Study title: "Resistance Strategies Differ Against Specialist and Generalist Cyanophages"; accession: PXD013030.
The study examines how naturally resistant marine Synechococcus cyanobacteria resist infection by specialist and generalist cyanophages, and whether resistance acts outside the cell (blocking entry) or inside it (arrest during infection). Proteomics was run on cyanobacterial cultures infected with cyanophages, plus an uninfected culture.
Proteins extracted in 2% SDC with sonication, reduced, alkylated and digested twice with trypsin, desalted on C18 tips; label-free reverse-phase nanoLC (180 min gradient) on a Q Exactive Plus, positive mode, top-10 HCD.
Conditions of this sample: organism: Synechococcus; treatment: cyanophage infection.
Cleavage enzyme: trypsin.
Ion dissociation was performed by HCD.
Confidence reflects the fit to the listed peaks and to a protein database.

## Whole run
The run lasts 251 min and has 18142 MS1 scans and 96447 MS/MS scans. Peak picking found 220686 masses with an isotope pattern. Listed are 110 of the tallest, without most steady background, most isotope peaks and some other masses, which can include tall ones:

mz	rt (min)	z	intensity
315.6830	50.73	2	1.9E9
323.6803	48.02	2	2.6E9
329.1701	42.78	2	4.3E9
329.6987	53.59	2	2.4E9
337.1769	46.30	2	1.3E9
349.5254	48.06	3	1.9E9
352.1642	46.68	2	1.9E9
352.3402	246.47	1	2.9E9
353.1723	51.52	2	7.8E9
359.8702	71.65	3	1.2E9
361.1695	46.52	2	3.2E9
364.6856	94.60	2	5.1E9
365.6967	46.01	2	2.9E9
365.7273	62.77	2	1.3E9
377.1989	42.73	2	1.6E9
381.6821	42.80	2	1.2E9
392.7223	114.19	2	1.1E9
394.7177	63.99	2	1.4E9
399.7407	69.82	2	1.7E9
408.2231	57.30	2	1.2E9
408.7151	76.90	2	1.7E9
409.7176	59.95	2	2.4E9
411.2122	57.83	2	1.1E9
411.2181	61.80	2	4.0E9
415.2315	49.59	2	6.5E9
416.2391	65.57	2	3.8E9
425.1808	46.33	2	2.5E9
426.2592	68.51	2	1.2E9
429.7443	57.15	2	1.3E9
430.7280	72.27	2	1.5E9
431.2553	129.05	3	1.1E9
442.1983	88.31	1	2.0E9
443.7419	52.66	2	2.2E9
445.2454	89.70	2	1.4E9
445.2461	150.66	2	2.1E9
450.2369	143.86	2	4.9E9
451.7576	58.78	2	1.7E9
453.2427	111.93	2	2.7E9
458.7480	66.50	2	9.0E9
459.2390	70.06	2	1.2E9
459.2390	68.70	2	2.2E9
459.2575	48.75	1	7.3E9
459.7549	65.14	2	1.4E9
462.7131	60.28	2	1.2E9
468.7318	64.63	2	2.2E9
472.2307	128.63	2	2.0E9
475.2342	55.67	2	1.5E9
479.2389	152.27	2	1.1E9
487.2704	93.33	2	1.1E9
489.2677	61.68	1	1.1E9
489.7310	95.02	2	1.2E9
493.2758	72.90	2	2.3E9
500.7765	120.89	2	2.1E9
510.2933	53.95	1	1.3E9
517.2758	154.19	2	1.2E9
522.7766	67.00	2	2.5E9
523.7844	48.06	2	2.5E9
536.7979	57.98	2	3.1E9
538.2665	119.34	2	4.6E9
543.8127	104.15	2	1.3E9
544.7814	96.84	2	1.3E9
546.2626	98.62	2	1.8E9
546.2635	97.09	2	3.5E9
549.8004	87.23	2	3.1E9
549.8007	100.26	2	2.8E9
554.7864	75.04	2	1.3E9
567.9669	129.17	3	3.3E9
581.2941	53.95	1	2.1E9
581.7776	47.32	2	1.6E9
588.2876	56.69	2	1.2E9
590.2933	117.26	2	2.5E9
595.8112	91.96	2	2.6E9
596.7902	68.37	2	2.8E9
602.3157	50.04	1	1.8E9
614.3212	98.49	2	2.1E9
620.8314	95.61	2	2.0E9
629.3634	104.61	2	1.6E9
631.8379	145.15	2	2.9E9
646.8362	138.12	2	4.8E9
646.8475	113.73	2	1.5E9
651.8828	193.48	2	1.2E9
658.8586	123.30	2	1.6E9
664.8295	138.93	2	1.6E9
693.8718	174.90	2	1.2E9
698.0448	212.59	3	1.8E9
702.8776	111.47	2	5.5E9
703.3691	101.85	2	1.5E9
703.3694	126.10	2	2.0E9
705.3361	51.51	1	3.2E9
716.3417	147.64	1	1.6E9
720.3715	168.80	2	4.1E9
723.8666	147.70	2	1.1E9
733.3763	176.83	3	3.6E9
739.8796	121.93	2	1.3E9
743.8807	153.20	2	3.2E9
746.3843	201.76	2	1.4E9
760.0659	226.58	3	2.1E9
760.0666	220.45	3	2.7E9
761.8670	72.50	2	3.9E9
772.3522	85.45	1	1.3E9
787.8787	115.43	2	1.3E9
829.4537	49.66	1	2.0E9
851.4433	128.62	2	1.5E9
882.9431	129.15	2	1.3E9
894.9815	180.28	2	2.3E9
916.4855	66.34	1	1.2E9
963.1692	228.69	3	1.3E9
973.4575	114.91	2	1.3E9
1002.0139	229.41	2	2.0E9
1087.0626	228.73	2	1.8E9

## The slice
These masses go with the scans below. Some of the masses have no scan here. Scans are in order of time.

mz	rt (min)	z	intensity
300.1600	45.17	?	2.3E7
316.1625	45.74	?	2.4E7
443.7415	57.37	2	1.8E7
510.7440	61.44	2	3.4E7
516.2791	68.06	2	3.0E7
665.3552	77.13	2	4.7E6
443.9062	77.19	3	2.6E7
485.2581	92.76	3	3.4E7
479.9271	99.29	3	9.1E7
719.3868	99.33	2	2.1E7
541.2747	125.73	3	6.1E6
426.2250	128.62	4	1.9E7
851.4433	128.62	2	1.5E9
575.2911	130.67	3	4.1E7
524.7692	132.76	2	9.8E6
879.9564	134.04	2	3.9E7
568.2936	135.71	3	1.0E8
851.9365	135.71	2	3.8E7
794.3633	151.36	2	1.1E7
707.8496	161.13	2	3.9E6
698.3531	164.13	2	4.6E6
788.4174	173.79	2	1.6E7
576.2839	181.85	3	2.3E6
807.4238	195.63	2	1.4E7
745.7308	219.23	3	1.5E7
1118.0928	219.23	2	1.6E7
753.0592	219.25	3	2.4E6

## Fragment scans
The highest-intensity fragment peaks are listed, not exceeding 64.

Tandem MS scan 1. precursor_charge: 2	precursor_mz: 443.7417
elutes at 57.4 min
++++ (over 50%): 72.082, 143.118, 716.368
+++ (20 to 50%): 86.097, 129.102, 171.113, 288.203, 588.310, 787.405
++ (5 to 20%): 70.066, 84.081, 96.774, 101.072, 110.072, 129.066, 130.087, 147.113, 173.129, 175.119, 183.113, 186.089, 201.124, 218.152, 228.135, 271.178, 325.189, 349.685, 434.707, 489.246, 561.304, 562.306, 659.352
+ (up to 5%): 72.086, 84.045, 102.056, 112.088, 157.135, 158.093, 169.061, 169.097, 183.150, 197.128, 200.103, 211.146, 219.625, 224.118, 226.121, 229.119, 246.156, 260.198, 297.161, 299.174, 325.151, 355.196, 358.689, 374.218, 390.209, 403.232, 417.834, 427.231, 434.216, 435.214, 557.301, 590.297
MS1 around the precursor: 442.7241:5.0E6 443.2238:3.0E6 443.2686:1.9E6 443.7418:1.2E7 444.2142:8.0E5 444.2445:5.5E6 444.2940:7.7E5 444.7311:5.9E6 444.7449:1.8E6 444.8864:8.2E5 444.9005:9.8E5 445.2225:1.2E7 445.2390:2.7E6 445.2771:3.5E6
Top hit: VAGAGQDIR
Confidence: secure, 99%
Next best: none found
Peak assignments: 72.082 imm V | 84.045 imm Q-NH3 | 86.097 imm L/I | 101.072 imm Q | 112.088 imm R-NH3 | 129.066 internal AG | 143.118 a2 | 158.093 y1-NH3 | 171.113 b2 | 175.119 y1 | 186.089 internal GQ | 200.103 internal AGA | 201.124 internal DI-CO | 228.135 b3 | 229.119 internal DI | 271.178 y2-NH3 | 288.203 y2 | 299.174 b4 | 349.685 y7-H2O^2 | 358.689 y7^2 | 403.232 y3 | 588.310 y5 | 659.352 y6 | 716.368 y7 | 787.405 y8

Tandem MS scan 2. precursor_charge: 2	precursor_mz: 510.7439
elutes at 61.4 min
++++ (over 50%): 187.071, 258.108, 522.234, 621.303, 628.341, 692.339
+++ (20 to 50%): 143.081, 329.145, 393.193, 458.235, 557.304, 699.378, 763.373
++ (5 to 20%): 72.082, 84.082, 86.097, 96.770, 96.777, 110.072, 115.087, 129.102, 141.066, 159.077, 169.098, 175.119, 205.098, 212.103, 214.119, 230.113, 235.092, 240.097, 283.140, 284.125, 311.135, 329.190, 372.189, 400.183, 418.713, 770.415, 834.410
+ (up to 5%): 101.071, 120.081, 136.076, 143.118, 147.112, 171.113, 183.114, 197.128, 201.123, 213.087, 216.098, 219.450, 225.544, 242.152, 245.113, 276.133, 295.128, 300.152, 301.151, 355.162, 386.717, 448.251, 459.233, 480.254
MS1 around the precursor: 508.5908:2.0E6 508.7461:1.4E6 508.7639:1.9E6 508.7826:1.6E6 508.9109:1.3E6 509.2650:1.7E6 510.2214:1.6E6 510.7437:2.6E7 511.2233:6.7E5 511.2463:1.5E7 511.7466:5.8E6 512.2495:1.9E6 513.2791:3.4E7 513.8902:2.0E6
Top hit: ADAAAVEAM(+15.99)R
Confidence: secure, 99%
Next best: none found
Peak assignments: 72.082 imm V | 115.087 internal AA-CO | 143.081 internal AA | 143.118 internal AV-CO | 159.077 a2 | 171.113 internal AV | 175.119 y1 | 187.071 b2 | 214.119 internal AAA | 230.113 a3 | 240.097 b3-H2O | 242.152 internal AAV | 258.108 b3 | 301.151 a4 | 311.135 b4-H2O | 329.145 b4 | 372.189 a5 | 393.193 y3 | 400.183 b5 | 458.235 y4-CH4SO | 522.234 y4 | 557.304 y5-CH4SO | 621.303 y5 | 628.341 y6-CH4SO | 692.339 y6 | 699.378 y7-CH4SO | 763.373 y7 | 770.415 y8-CH4SO | 834.410 y8

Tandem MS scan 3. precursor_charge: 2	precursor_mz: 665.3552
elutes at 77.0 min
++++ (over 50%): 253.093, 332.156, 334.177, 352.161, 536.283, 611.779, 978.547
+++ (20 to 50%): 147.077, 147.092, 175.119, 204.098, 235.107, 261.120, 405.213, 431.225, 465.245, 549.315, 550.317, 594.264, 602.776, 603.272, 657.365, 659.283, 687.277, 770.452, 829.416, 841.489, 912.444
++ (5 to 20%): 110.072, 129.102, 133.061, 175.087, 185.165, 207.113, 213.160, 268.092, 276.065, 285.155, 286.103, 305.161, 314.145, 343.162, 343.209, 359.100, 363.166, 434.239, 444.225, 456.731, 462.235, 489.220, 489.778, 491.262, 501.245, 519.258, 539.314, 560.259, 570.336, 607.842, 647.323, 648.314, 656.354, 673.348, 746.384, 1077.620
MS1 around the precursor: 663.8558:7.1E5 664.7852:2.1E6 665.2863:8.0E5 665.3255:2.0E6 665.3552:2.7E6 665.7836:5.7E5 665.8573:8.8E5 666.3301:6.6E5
Top hit: DHVHALSAGVPAR
Confidence: secure, 99%
Next best: none found
Peak assignments: 110.072 imm H | 175.119 y1 | 253.093 b2 | 343.209 y3 | 352.161 b3 | 489.220 b4 | 489.778 y10^2 | 539.314 y11^2 | 560.259 b5 | 570.336 y6 | 607.842 y12^2 | 656.354 prec-H2O^2 | 657.365 y7 | 673.348 b6 | 770.452 y8 | 841.489 y9 | 978.547 y10 | 1077.620 y11

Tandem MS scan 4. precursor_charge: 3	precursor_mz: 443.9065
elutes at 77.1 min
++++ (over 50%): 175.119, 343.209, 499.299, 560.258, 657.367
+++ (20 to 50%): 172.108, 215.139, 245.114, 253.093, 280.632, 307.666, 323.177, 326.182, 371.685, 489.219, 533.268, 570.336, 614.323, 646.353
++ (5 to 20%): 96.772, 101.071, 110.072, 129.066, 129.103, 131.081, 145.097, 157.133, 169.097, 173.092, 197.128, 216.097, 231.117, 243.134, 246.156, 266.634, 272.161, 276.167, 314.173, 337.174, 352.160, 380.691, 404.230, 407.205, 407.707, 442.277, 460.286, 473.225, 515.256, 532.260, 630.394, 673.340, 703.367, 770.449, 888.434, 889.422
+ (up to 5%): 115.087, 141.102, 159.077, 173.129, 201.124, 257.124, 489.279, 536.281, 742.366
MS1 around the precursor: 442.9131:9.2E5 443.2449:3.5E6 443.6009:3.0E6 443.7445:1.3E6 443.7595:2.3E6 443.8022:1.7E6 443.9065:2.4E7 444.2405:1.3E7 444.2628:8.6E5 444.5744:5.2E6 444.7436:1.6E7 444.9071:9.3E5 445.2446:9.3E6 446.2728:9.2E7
The same neutral mass as scan 3, at another charge and at about the same time. The peaks in common include scan 3's b4, b5, b6, y1, y3, y6, y7 and y8.
Top hit: DHVHALSAGVPAR
Confidence: secure, 99%
Next best: none found
Peak assignments: 101.071 internal AG-CO | 110.072 imm H | 129.066 internal AG | 131.081 internal SA-CO | 141.102 internal PA-CO | 159.077 internal SA | 169.097 internal PA | 172.108 y3^2 | 173.129 internal LS-CO | 175.119 y1 | 197.128 internal VP | 201.124 internal LS | 216.097 internal SAG | 245.114 b4^2 | 246.156 y2 | 253.093 b2 | 272.161 internal ALS | 280.632 b5^2 | 326.182 y3-NH3 | 337.174 b6^2 | 343.209 y3 | 352.160 b3 | 371.685 b7-H2O^2 | 380.691 b7^2 | 407.205 b8-H2O^2 | 442.277 y4 | 489.219 b4 | 499.299 y5 | 532.260 a5 | 560.258 b5 | 570.336 y6 | 657.367 y7 | 673.340 b6 | 742.366 b7-H2O | 770.449 y8 | 888.434 b9

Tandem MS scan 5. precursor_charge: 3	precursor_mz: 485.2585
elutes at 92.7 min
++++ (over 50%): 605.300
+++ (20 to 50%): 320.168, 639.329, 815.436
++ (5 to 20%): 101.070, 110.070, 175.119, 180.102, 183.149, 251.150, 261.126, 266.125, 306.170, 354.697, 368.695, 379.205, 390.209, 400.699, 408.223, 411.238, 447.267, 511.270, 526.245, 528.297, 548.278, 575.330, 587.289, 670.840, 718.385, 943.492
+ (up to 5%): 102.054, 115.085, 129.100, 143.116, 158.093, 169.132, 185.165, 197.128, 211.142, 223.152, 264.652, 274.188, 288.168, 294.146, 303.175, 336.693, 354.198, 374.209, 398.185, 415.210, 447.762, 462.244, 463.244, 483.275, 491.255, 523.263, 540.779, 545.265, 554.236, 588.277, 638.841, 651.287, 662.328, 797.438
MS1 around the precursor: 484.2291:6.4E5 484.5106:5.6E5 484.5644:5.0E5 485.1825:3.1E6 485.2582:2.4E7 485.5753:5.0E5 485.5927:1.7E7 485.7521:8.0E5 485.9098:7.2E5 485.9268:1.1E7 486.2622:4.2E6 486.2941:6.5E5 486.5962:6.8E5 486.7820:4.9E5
Top hit: IM(+15.99)IHQPLGGTSQR
Confidence: secure, 99%
Next best: none found
Peak assignments: 101.070 imm Q | 110.070 imm H | 158.093 y1-NH3 | 175.119 y1 | 197.128 b2-CH4SO | 251.150 internal IH | 261.126 b2 | 266.125 internal HQ | 294.146 y6-H2O^2 | 303.175 y2 | 320.168 b5^2 | 368.695 b6^2 | 374.209 b3 | 379.205 internal IHQ | 390.209 y3 | 398.185 internal M(+15.99)IH | 408.223 y8^2 | 463.244 y9-H2O^2 | 483.275 a4 | 491.255 y4 | 511.270 b4 | 526.245 internal M(+15.99)IHQ | 540.779 y10^2 | 548.278 y5 | 575.330 b5-CH4SO | 587.289 y6-H2O | 588.277 y6-NH3 | 605.300 y6 | 638.841 y12-CH4SO^2 | 639.329 b5 | 662.328 y12-NH3^2 | 670.840 y12^2 | 718.385 y7 | 815.436 y8 | 943.492 y9

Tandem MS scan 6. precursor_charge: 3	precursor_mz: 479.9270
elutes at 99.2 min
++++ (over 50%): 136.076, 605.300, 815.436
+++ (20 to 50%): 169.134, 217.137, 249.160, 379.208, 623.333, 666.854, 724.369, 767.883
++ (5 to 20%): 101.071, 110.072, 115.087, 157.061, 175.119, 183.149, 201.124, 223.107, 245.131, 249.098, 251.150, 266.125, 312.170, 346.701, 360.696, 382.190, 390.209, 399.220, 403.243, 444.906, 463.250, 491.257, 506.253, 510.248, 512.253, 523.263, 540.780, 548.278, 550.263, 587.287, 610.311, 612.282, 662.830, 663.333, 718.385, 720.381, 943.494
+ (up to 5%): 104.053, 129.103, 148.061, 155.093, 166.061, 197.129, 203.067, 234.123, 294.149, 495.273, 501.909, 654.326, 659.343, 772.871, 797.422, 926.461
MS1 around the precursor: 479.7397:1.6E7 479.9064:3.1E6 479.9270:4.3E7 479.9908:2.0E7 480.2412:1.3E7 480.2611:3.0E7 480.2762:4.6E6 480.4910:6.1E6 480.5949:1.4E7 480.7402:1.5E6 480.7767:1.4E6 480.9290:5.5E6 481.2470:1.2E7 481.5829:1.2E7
Compared with scan 5, the neutral mass is about 15.99 Da lighter. Recurring here: scan 5's y3, y4, y5, y6, y7, y8, y9 and y10^2. Moved by the same mass, divided by the ion's charge: scan 5's b2 to 245.131, b4 to 495.273, b5 to 623.333, b5^2 to 312.170, b6^2 to 360.696.
Top hit: IMIHQPLGGTSQR
Confidence: secure, 99%
Next best: none found
Peak assignments: 101.071 imm Q | 104.053 imm M | 110.072 imm H | 175.119 y1 | 217.137 a2 | 245.131 b2 | 251.150 internal IH | 266.125 internal HQ | 294.149 y6-H2O^2 | 312.170 b5^2 | 360.696 b6^2 | 379.208 internal IHQ | 382.190 internal MIH | 390.209 y3 | 399.220 y8-H2O^2 | 463.250 y9-H2O^2 | 491.257 y4 | 495.273 b4 | 510.248 internal MIHQ | 540.780 y10^2 | 548.278 y5 | 587.287 y6-H2O | 605.300 y6 | 623.333 b5 | 654.326 y12-NH3^2 | 718.385 y7 | 720.381 b6 | 797.422 y8-H2O | 815.436 y8 | 926.461 y9-NH3 | 943.494 y9

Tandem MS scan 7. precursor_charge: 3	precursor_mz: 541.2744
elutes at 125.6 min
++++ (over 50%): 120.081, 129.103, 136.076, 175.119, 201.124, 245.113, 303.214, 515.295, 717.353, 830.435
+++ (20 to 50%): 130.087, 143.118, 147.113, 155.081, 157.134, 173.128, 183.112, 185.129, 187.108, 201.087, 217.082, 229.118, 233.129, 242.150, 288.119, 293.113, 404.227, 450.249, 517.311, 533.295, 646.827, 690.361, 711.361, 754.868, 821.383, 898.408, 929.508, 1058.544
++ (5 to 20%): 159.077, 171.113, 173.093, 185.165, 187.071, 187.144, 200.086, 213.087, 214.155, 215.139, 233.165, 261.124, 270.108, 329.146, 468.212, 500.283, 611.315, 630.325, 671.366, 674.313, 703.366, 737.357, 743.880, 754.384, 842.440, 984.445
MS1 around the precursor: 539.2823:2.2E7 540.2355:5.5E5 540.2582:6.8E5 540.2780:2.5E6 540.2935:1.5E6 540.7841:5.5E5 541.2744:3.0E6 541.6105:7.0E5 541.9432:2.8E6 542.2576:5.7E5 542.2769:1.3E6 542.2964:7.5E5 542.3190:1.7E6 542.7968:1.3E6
Top hit: ISEAYEVLSDPDKR
Confidence: secure, 99%
Next best: none found
Peak assignments: 136.076 imm Y | 173.093 internal EA-CO | 173.128 a2 | 175.119 y1 | 183.112 b2-H2O | 201.087 internal EA | 201.124 b2 | 213.087 internal DP | 217.082 internal SE | 229.118 internal EV | 270.108 internal SEA-H2O | 288.119 internal SEA | 293.113 internal YE | 303.214 y2 | 515.295 y4 | 611.315 y10^2 | 630.325 y5 | 646.827 y11^2 | 711.361 y12^2 | 717.353 y6 | 754.868 y13^2 | 830.435 y7 | 929.508 y8 | 1058.544 y9

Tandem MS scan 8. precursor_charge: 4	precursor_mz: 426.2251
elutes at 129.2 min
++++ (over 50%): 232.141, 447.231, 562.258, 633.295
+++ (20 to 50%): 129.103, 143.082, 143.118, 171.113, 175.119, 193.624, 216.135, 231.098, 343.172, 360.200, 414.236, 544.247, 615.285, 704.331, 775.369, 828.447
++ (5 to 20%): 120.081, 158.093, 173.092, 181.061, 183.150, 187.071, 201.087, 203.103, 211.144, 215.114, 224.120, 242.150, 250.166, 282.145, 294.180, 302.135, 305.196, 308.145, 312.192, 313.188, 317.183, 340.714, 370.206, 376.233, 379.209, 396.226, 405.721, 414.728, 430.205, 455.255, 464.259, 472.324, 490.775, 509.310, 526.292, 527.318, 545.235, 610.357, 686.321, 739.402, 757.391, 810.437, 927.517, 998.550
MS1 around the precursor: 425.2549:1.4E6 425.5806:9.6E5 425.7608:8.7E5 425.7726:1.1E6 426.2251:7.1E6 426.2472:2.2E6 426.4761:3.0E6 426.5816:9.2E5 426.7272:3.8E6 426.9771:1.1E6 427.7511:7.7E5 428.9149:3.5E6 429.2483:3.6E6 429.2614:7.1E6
Top hit: SKTPLTEAVAAADSQGR
Confidence: secure, 99%
Next best: none found
Peak assignments: 143.082 internal AA | 143.118 internal AV-CO | 158.093 y1-NH3 | 171.113 internal AV | 173.092 internal EA-CO | 175.119 y1 | 183.150 internal PL-CO | 187.071 internal AD | 201.087 internal EA | 203.103 internal TE-CO | 211.144 internal PL | 215.114 y2-NH3 | 216.135 b2 | 224.120 y4^2 | 231.098 internal TE | 232.141 y2 | 242.150 internal AVA | 294.180 internal TPL-H2O | 302.135 internal TEA | 308.145 y6-H2O^2 | 312.192 internal TPL | 313.188 internal AVAA | 317.183 b3 | 343.172 y3-NH3 | 360.200 y3 | 370.206 b7-H2O^2 | 379.209 b7^2 | 396.226 b4-H2O | 405.721 b8-H2O^2 | 414.236 b4 | 414.728 b8^2 | 430.205 y4-NH3 | 447.231 y4 | 455.255 b9-H2O^2 | 464.259 b9^2 | 490.775 b10-H2O^2 | 509.310 b5-H2O | 526.292 b11-H2O^2 | 527.318 b5 | 544.247 y5-H2O | 545.235 y5-NH3 | 562.258 y5 | 610.357 b6-H2O | 615.285 y6-H2O | 633.295 y6 | 686.321 y7-H2O | 704.331 y7 | 739.402 b7-H2O | 775.369 y8 | 810.437 b8-H2O | 828.447 b8 | 927.517 b9 | 998.550 b10

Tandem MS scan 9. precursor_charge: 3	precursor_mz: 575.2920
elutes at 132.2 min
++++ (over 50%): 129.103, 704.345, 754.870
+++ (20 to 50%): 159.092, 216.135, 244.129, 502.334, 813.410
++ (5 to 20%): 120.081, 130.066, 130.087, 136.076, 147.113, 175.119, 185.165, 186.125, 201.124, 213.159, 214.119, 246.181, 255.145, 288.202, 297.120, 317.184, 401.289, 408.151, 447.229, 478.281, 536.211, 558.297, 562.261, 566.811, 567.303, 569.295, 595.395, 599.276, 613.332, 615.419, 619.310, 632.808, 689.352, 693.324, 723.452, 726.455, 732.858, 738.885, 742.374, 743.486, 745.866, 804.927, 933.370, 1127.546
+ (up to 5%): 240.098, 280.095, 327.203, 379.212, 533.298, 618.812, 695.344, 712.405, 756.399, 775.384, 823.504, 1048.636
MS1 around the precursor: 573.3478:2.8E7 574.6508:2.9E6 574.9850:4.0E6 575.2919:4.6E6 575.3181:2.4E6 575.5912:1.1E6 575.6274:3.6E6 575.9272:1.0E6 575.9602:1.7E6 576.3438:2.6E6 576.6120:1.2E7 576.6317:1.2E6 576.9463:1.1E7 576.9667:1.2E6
Compared with scan 8, the neutral mass is about 21.98 Da heavier. Shared peaks include that scan's b2, b3, y1, y4, y5, y7 and y8.
Top hit: SKTPLTEAVAAADSQGR, carrying a sodium ion in place of a proton (+21.982 Da) at an undetermined site
Confidence: probable, 90%
Next best: none found
Peak assignments: 159.092 b3^2 | 175.119 y1 | 214.119 internal AAA | 216.135 b2 | 317.184 b3 | 327.203 internal KTP | 447.229 y4 | 562.261 y5 | 569.295 prec-H2O^3 | 599.276 y12^2 | 695.344 y14-H2O^2 | 704.345 y7 | 745.866 y15-H2O^2 | 754.870 y15^2 | 775.384 y8

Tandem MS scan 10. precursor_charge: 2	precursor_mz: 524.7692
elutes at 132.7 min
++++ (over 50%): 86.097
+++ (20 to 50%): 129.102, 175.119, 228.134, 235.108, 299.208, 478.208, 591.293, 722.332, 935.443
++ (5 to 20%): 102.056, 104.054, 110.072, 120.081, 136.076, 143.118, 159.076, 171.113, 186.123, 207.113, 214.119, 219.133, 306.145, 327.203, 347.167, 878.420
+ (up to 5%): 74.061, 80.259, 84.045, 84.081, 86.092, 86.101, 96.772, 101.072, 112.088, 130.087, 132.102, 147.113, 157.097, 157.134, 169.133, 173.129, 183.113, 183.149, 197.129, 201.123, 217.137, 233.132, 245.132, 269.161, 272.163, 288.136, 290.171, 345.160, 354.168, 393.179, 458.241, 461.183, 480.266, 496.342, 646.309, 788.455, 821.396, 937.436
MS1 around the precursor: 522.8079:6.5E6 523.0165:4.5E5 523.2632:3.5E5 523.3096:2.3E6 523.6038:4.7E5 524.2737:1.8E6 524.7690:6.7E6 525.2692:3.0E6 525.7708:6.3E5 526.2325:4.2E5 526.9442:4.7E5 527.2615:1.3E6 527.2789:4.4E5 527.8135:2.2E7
Top hit: IGGVMIMGDR
Confidence: favoured, 80%
Next best: LGGVMIMGDR - outside chance, 20%
Peak assignments (best match): 86.097 imm L/I | 104.054 imm M | 112.088 imm R-NH3 | 129.102 internal GV-CO | 143.118 a2 | 157.097 internal GV | 171.113 b2 | 175.119 y1 | 214.119 internal GGV | 217.137 internal MI-CO | 228.134 b3 | 245.132 internal MI | 288.136 internal GVM | 299.208 a4 | 327.203 b4 | 345.160 internal GGVM | 347.167 y3 | 458.241 b5 | 461.183 y4-NH3 | 478.208 y4 | 591.293 y5 | 722.332 y6 | 821.396 y7 | 878.420 y8 | 935.443 y9

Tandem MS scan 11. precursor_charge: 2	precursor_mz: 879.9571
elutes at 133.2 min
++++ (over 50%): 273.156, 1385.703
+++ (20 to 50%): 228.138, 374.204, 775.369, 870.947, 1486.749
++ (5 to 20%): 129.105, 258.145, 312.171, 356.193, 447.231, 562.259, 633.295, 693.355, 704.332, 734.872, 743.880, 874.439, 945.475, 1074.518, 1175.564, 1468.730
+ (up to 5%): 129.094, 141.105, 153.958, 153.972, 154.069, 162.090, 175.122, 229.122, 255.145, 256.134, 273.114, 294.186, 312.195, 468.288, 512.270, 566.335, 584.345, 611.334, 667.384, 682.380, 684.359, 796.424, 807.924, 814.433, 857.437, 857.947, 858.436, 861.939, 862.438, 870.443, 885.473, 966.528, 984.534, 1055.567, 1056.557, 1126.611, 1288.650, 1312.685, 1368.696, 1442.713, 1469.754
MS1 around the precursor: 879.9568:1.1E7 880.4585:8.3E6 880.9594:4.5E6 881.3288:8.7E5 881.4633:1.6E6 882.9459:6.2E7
Relative to scan 8, the neutral mass is about 57.03 Da heavier. Recurring here: that scan's y4, y5, y6, y7 and y8. Shifted by that mass: that scan's b2 to 273.156, b3 to 374.204, b5 to 584.345, b8 to 885.473, b9 to 984.534.
Top hit: SK(+57.02)TPLTEAVAAADSQGR
Confidence: favoured, 65%
Next best: none found
Peak assignments: 255.145 b2-H2O | 273.156 b2 | 356.193 b3-H2O | 374.204 b3 | 447.231 y4 | 512.270 internal PLTEA | 562.259 y5 | 566.335 b5-H2O | 584.345 b5 | 633.295 y6 | 667.384 b6-H2O | 693.355 y14^2 | 704.332 y7 | 734.872 y15-H2O^2 | 743.880 y15^2 | 775.369 y8 | 796.424 b7-H2O | 814.433 b7 | 870.947 prec-H2O^2 | 874.439 y9 | 885.473 b8 | 945.475 y10 | 966.528 b9-H2O | 984.534 b9 | 1055.567 b10 | 1074.518 y11 | 1126.611 b11 | 1175.564 y12 | 1288.650 y13 | 1312.685 b13 | 1385.703 y14 | 1468.730 y15-H2O | 1486.749 y15

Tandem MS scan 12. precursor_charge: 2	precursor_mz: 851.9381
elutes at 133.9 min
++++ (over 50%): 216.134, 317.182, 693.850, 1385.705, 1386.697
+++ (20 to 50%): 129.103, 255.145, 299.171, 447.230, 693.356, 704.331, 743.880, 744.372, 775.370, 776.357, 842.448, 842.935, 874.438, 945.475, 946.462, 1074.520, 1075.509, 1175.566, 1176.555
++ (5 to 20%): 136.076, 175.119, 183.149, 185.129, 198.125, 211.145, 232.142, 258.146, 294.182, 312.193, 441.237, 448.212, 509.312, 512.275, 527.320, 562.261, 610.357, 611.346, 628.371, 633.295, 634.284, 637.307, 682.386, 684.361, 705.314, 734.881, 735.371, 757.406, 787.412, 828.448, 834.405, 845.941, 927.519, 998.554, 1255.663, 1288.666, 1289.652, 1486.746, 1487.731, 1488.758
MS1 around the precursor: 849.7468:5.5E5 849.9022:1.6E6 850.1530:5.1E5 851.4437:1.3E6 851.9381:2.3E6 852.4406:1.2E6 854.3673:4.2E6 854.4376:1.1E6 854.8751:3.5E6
Top hit: SKTPLTEAVAAADSQGR as its M+1 isotope
Confidence: probable, 90%
Next best: none found
Peak assignments: 175.119 y1 | 183.149 internal PL-CO | 198.125 b2-H2O | 211.145 internal PL | 216.134 b2 | 232.142 y2 | 294.182 internal TPL-H2O | 299.171 b3-H2O | 312.193 internal TPL | 317.182 b3 | 441.237 internal PLTE | 447.230 y4 | 509.312 b5-H2O | 512.275 internal PLTEA | 527.320 b5 | 562.261 y5 | 610.357 b6-H2O | 611.346 b6-NH3 | 628.371 b6 | 633.295 y6 | 693.356 y14^2 | 704.331 y7 | 734.881 y15-H2O^2 | 735.371 y15-NH3^2 | 743.880 y15^2 | 757.406 b7 | 775.370 y8 | 828.448 b8 | 842.935 prec-NH3^2 | 874.438 y9 | 927.519 b9 | 945.475 y10 | 998.554 b10 | 1074.520 y11 | 1175.566 y12 | 1255.663 b13 | 1385.705 y14 | 1386.697 y14 isotope | 1486.746 y15

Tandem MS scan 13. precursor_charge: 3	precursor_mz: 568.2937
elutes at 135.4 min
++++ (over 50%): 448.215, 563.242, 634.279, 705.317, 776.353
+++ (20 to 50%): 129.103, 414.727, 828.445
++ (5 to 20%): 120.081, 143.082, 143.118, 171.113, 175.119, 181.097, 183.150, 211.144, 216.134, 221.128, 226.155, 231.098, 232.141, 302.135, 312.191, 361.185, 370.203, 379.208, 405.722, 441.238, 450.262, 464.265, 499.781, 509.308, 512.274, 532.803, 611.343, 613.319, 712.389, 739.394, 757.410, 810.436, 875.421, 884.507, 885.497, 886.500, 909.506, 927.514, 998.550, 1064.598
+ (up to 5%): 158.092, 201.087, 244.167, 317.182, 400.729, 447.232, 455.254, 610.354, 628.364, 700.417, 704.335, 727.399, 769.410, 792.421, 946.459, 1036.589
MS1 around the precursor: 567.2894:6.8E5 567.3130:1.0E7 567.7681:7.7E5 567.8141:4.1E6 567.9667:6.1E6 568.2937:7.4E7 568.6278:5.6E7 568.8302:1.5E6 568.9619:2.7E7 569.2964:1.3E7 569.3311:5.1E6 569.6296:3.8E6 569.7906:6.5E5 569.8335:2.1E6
Relative to scan 8, this peptide measures about 0.99 Da heavier. Recurring here: that scan's b7^2, b8, b8^2, b9, b9^2, b10, y1 and y2. Moved by the same mass: scan 8's y3 to 361.185, y4 to 448.215, y5 to 563.242, y6 to 634.279, y7 to 705.317.
Top hit: SKTPLTEAVAAADSQ(+0.98)GR
Confidence: secure, 99%
Next best: none found
Peak assignments: 143.082 internal AA | 143.118 internal AV-CO | 158.092 y1-NH3 | 171.113 internal AV | 175.119 y1 | 181.097 y3^2 | 183.150 internal PL-CO | 201.087 internal EA | 211.144 internal PL | 216.134 b2 | 231.098 internal TE | 232.141 y2 | 302.135 internal TEA | 312.191 internal TPL | 317.182 b3 | 361.185 y3 | 370.203 b7-H2O^2 | 379.208 b7^2 | 405.722 b8-H2O^2 | 414.727 b8^2 | 441.238 internal PLTE | 448.215 y4 | 455.254 b9-H2O^2 | 464.265 b9^2 | 499.781 b10^2 | 509.308 b5-H2O | 512.274 internal PLTEA | 563.242 y5 | 610.354 b6-H2O | 611.343 b6-NH3 | 628.364 b6 | 634.279 y6 | 705.317 y7 | 739.394 b7-H2O | 757.410 b7 | 776.353 y8 | 810.436 b8-H2O | 828.445 b8 | 875.421 y9 | 909.506 b9-H2O | 927.514 b9 | 946.459 y10 | 998.550 b10

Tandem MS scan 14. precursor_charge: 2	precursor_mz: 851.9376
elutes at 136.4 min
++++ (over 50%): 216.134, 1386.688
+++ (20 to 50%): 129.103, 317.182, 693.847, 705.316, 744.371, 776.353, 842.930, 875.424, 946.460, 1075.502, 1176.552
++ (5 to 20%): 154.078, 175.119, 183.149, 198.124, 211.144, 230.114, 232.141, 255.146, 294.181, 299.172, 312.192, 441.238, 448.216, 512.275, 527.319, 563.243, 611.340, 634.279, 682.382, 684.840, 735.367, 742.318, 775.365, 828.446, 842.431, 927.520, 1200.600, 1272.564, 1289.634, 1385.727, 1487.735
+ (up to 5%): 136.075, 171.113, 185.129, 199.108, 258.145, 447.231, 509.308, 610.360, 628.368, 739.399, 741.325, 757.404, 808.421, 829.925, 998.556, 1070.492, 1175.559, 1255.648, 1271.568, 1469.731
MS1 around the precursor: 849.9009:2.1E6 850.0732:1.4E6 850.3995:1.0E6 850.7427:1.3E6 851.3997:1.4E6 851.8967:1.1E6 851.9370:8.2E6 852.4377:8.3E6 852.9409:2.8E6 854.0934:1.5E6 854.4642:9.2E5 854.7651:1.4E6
The same neutral mass as scan 13, at another charge. Recurring here: scan 13's y2, y4, y5, y6, y7, y8, y9 and y10.
Top hit: SKTPLTEAVAAADSQ(+0.98)GR
Confidence: secure, 98%
Next best: none found
Peak assignments: 171.113 internal AV | 175.119 y1 | 183.149 internal PL-CO | 198.124 b2-H2O | 199.108 b2-NH3 | 211.144 internal PL | 216.134 b2 | 232.141 y2 | 294.181 internal TPL-H2O | 299.172 b3-H2O | 312.192 internal TPL | 317.182 b3 | 441.238 internal PLTE | 448.216 y4 | 509.308 b5-H2O | 512.275 internal PLTEA | 527.319 b5 | 563.243 y5 | 610.360 b6-H2O | 611.340 b6-NH3 | 628.368 b6 | 634.279 y6 | 684.840 y14-H2O^2 | 693.847 y14^2 | 705.316 y7 | 735.367 y15-H2O^2 | 739.399 b7-H2O | 744.371 y15^2 | 757.404 b7 | 776.353 y8 | 808.421 y16^2 | 828.446 b8 | 842.930 prec-H2O^2 | 875.424 y9 | 927.520 b9 | 946.460 y10 | 998.556 b10 | 1075.502 y11 | 1176.552 y12 | 1255.648 b13 | 1289.634 y13 | 1386.688 y14 | 1469.731 y15-H2O | 1487.735 y15

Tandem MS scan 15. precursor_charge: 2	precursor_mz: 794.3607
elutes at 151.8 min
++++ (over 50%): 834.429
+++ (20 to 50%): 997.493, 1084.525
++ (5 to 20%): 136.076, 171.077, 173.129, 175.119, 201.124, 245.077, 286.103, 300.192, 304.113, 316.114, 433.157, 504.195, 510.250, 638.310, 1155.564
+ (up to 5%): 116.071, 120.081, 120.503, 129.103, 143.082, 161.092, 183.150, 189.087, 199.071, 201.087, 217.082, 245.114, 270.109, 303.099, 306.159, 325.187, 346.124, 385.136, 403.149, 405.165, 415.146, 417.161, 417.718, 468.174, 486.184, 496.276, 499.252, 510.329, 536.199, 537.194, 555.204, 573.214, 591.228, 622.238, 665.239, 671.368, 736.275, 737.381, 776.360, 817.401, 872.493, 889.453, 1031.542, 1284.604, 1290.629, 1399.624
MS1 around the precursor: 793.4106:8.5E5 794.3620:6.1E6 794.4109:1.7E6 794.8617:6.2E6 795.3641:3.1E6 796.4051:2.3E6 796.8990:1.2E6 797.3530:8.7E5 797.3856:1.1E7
Top hit: no peptide assigned

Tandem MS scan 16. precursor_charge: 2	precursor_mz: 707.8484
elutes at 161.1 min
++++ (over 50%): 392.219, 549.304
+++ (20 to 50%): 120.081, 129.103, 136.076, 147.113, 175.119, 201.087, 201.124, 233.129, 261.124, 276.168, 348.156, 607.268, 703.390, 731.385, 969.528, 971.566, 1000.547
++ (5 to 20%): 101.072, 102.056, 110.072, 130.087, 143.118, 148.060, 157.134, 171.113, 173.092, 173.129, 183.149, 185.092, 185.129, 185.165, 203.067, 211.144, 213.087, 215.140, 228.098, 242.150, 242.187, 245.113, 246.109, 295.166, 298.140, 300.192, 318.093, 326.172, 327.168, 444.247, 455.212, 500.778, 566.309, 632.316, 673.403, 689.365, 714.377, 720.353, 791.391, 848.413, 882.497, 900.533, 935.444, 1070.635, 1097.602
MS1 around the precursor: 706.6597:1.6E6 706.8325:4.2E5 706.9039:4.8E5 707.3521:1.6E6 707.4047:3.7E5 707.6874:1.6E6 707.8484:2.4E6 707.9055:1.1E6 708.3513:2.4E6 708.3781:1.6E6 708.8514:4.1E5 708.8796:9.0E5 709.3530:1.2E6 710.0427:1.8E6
Top hit: SDDPPTIEQWVK
Confidence: favoured, 80%
Next best: none found
Peak assignments: 101.072 imm Q | 102.056 imm E | 129.103 y1-H2O | 130.087 y1-NH3 | 147.113 y1 | 203.067 b2 | 318.093 b3 | 500.778 y8^2 | 549.304 y9^2 | 689.365 y5 | 1000.547 y8 | 1097.602 y9

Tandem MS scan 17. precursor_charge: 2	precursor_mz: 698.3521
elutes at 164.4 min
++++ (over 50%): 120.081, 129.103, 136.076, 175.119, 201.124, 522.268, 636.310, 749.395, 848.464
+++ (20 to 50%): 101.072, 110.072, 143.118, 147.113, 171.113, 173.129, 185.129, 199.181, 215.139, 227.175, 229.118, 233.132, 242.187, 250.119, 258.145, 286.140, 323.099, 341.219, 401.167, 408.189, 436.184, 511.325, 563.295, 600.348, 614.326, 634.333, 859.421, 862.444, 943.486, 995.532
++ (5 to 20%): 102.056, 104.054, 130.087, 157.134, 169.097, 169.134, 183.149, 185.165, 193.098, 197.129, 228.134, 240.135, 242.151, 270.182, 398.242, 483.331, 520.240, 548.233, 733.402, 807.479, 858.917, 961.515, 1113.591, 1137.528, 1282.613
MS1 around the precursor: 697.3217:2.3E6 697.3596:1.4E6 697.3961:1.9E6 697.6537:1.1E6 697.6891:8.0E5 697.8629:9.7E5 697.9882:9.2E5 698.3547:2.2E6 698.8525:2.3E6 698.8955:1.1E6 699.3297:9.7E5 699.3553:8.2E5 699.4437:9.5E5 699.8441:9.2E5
Top hit: LGDDFVLNPSYR
Confidence: secure, 99%
Next best: none found
Peak assignments: 120.081 imm F | 136.076 imm Y | 143.118 a2 | 171.113 b2 | 175.119 y1 | 258.145 a3 | 286.140 b3 | 401.167 b4 | 408.189 y3-NH3 | 520.240 a5 | 522.268 y4 | 548.233 b5 | 636.310 y5 | 749.395 y6 | 848.464 y7 | 995.532 y8 | 1282.613 y11

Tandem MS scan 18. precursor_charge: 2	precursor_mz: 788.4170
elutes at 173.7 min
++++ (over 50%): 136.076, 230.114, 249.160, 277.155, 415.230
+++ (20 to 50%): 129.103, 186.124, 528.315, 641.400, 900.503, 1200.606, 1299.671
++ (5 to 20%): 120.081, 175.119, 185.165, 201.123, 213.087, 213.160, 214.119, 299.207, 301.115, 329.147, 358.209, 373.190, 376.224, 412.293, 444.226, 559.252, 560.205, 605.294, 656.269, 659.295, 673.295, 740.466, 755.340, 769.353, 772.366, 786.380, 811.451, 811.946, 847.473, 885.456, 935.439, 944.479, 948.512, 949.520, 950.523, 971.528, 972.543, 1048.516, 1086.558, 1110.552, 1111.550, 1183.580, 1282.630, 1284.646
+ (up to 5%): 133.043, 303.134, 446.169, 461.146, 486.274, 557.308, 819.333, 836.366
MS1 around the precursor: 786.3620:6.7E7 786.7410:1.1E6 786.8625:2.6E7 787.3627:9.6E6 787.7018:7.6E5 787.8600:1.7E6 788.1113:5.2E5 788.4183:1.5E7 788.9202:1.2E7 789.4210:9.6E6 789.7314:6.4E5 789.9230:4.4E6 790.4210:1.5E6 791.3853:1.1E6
Top hit: YLVNDAC(+57.02)VLLGKPN
Confidence: secure, 99%
Next best: none found
Peak assignments: 133.043 imm C(cam) | 136.076 imm Y | 185.165 internal LV-CO | 186.124 internal GK | 213.087 y2-NH3 | 213.160 internal LV | 214.119 internal VN | 230.114 y2 | 249.160 a2 | 277.155 b2 | 299.207 internal LGK | 301.115 internal NDA | 329.147 internal VND | 358.209 y3 | 373.190 internal C(+57.02)VL | 376.224 b3 | 412.293 internal LLGK | 415.230 y4 | 444.226 internal AC(+57.02)VL | 446.169 internal DAC(+57.02)V | 461.146 internal NDAC(+57.02) | 486.274 y9^2 | 528.315 y5 | 605.294 b5 | 641.400 y6 | 740.466 y7 | 819.333 b7-NH3 | 836.366 b7 | 900.503 y8 | 935.439 b8 | 971.528 y9 | 1048.516 b9 | 1086.558 y10 | 1183.580 y11-NH3 | 1200.606 y11 | 1299.671 y12

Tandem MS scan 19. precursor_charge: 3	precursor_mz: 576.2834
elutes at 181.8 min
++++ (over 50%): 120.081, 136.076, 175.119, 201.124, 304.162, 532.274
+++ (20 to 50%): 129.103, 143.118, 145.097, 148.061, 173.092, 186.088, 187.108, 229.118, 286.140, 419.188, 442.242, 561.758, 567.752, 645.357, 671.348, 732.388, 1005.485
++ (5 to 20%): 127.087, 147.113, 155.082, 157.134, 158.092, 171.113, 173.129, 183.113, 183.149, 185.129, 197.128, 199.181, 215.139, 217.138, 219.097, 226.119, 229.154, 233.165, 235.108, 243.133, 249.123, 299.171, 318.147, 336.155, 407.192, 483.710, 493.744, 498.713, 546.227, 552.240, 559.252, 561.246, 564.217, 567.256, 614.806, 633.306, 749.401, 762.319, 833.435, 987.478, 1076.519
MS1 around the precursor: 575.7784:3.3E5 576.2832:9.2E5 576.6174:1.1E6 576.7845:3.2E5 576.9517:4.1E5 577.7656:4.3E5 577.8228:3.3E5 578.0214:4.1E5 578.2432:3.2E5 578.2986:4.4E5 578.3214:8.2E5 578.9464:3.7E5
Top hit: no peptide assigned

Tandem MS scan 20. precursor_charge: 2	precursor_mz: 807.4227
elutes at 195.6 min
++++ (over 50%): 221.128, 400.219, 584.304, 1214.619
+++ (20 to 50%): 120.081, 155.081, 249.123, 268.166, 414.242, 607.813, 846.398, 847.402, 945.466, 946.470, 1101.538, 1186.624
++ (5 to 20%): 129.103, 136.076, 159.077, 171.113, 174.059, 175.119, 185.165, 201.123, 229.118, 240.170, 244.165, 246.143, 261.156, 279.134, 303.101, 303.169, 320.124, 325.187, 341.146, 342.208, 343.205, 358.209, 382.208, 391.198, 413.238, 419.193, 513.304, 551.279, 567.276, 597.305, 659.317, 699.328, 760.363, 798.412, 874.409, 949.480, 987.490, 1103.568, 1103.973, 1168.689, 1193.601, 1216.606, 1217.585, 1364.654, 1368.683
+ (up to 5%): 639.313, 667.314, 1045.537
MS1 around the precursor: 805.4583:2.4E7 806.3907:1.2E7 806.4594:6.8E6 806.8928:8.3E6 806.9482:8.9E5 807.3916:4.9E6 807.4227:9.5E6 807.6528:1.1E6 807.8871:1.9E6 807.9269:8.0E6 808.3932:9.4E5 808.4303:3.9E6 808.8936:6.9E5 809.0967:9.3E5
Top hit: RMEELTGGLNLPGLGG
Confidence: secure, 99%
Next best: none found
Peak assignments: 246.143 y3 | 268.166 internal LPG | 303.169 y4 | 325.187 internal NLP | 382.208 internal NLPG | 400.219 y5 | 513.304 y6 | 551.279 b10^2 | 607.813 b11^2 | 659.317 b5 | 760.363 b6 | 798.412 prec-H2O^2 | 874.409 b8 | 987.490 b9 | 1101.538 b10 | 1186.624 a11 | 1214.619 b11 | 1368.683 b13

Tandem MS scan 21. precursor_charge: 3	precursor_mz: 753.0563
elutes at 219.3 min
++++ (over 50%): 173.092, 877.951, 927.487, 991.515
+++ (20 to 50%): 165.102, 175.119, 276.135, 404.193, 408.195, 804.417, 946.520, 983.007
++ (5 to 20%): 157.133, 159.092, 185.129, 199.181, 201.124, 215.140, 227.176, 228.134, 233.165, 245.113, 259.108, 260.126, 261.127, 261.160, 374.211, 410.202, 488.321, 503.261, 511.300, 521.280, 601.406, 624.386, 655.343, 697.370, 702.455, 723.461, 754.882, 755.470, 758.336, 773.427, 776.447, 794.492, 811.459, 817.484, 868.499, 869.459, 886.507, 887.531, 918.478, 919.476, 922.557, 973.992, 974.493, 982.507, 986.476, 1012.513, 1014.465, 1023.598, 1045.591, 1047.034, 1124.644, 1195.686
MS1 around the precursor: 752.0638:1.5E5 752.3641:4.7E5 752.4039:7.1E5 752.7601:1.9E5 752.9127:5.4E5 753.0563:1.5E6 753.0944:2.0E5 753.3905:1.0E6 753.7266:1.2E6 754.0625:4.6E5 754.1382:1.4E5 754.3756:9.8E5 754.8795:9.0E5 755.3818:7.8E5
Top hit: FQQVFVDQPTVEDTISILR with a sodium ion in place of a proton (+21.982 Da); the site is not settled
Confidence: probable, 90%
Next best: none found
Peak assignments: 175.119 y1 | 199.181 internal IL-CO | 201.124 internal TV | 215.140 internal TI | 227.176 internal IL | 228.134 internal QV | 259.108 b2-NH3 | 276.135 b2 | 404.193 b3 | 488.321 y4 | 503.261 b4 | 601.406 y5 | 702.455 y6 | 754.882 y13^2 | 804.417 y14^2 | 817.484 y7 | 877.951 y15^2 | 918.478 y16-H2O^2 | 927.487 y16^2 | 946.520 y8 | 982.507 y17-H2O^2 | 983.007 y17-NH3^2 | 986.476 a8 | 991.515 y17^2 | 1014.465 b8 | 1045.591 y9 | 1047.034 y18-NH3^2

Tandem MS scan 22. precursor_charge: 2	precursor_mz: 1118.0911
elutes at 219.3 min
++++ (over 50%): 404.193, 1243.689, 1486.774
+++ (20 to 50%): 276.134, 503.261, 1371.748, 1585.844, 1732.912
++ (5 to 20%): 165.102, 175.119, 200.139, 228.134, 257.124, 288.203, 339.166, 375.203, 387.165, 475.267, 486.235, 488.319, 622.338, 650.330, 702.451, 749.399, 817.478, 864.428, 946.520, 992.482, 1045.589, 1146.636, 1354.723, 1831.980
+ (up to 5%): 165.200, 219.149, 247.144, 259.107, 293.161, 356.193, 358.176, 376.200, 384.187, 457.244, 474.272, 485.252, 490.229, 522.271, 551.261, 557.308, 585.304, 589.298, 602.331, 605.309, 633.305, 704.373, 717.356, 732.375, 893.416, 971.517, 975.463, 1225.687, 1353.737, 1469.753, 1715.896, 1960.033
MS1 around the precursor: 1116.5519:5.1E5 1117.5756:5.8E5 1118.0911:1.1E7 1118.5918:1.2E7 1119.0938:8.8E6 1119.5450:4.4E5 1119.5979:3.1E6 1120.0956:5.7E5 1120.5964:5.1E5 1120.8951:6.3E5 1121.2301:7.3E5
Relative to scan 21, this peptide measures about 21.98 Da lighter. Recurring here: that scan's b3, b4, y1, y4, y6, y7, y8 and y9. Shifted by that mass: that scan's b8 to 992.482.
Top hit: FQQVFVDQPTVEDTISILR
Confidence: secure, 99%
Next best: none found
Peak assignments: 175.119 y1 | 200.139 internal QV-CO | 219.149 internal VF-CO | 228.134 internal QV | 247.144 internal VF | 257.124 internal QQ | 259.107 b2-NH3 | 276.134 b2 | 288.203 y2 | 356.193 internal QQV | 375.203 internal QVF | 376.200 a3 | 387.165 b3-NH3 | 404.193 b3 | 474.272 internal QVFV | 475.267 a4 | 485.252 b4-H2O | 486.235 b4-NH3 | 488.319 y4 | 490.229 internal FVDQ | 503.261 b4 | 622.338 a5 | 633.305 b5-NH3 | 650.330 b5 | 702.451 y6 | 732.375 b6-NH3 | 749.399 b6 | 817.478 y7 | 864.428 b7 | 946.520 y8 | 971.517 y17-H2O^2 | 975.463 b8-NH3 | 992.482 b8 | 1045.589 y9 | 1146.636 y10 | 1225.687 y11-H2O | 1243.689 y11 | 1353.737 y12-H2O | 1354.723 y12-NH3 | 1371.748 y12 | 1469.753 y13-NH3 | 1486.774 y13 | 1585.844 y14 | 1715.896 y15-NH3 | 1732.912 y15 | 1831.980 y16 | 1960.033 y17

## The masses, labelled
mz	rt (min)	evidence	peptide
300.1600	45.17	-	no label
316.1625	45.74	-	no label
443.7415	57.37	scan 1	VAGAGQDIR
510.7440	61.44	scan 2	ADAAAVEAM(+15.99)R
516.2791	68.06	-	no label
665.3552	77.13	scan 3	DHVHALSAGVPAR
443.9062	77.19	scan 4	DHVHALSAGVPAR
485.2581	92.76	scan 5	IM(+15.99)IHQPLGGTSQR
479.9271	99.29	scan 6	IMIHQPLGGTSQR
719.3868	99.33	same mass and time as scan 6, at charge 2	IMIHQPLGGTSQR
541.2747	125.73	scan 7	ISEAYEVLSDPDKR
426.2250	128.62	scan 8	SKTPLTEAVAAADSQGR
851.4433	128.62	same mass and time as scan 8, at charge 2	SKTPLTEAVAAADSQGR
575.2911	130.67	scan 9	SKTPLTEAVAAADSQGR and a sodium ion in place of a proton (+21.982 Da), position not fixed by the fragments
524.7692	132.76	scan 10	IGGVMIMGDR (I or L uncertain)
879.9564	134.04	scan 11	SK(+57.02)TPLTEAVAAADSQGR (uncertain)
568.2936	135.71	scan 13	SKTPLTEAVAAADSQ(+0.98)GR
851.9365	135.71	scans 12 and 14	SKTPLTEAVAAADSQ(+0.98)GR
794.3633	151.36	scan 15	no label
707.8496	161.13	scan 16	SDDPPTIEQWVK (uncertain)
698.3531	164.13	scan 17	LGDDFVLNPSYR
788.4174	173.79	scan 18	YLVNDAC(+57.02)VLLGKPN
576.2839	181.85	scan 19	no label
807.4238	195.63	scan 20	RMEELTGGLNLPGLGG
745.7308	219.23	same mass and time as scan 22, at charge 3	FQQVFVDQPTVEDTISILR
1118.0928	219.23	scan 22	FQQVFVDQPTVEDTISILR
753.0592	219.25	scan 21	FQQVFVDQPTVEDTISILR plus a sodium ion in place of a proton (+21.982 Da), site not determined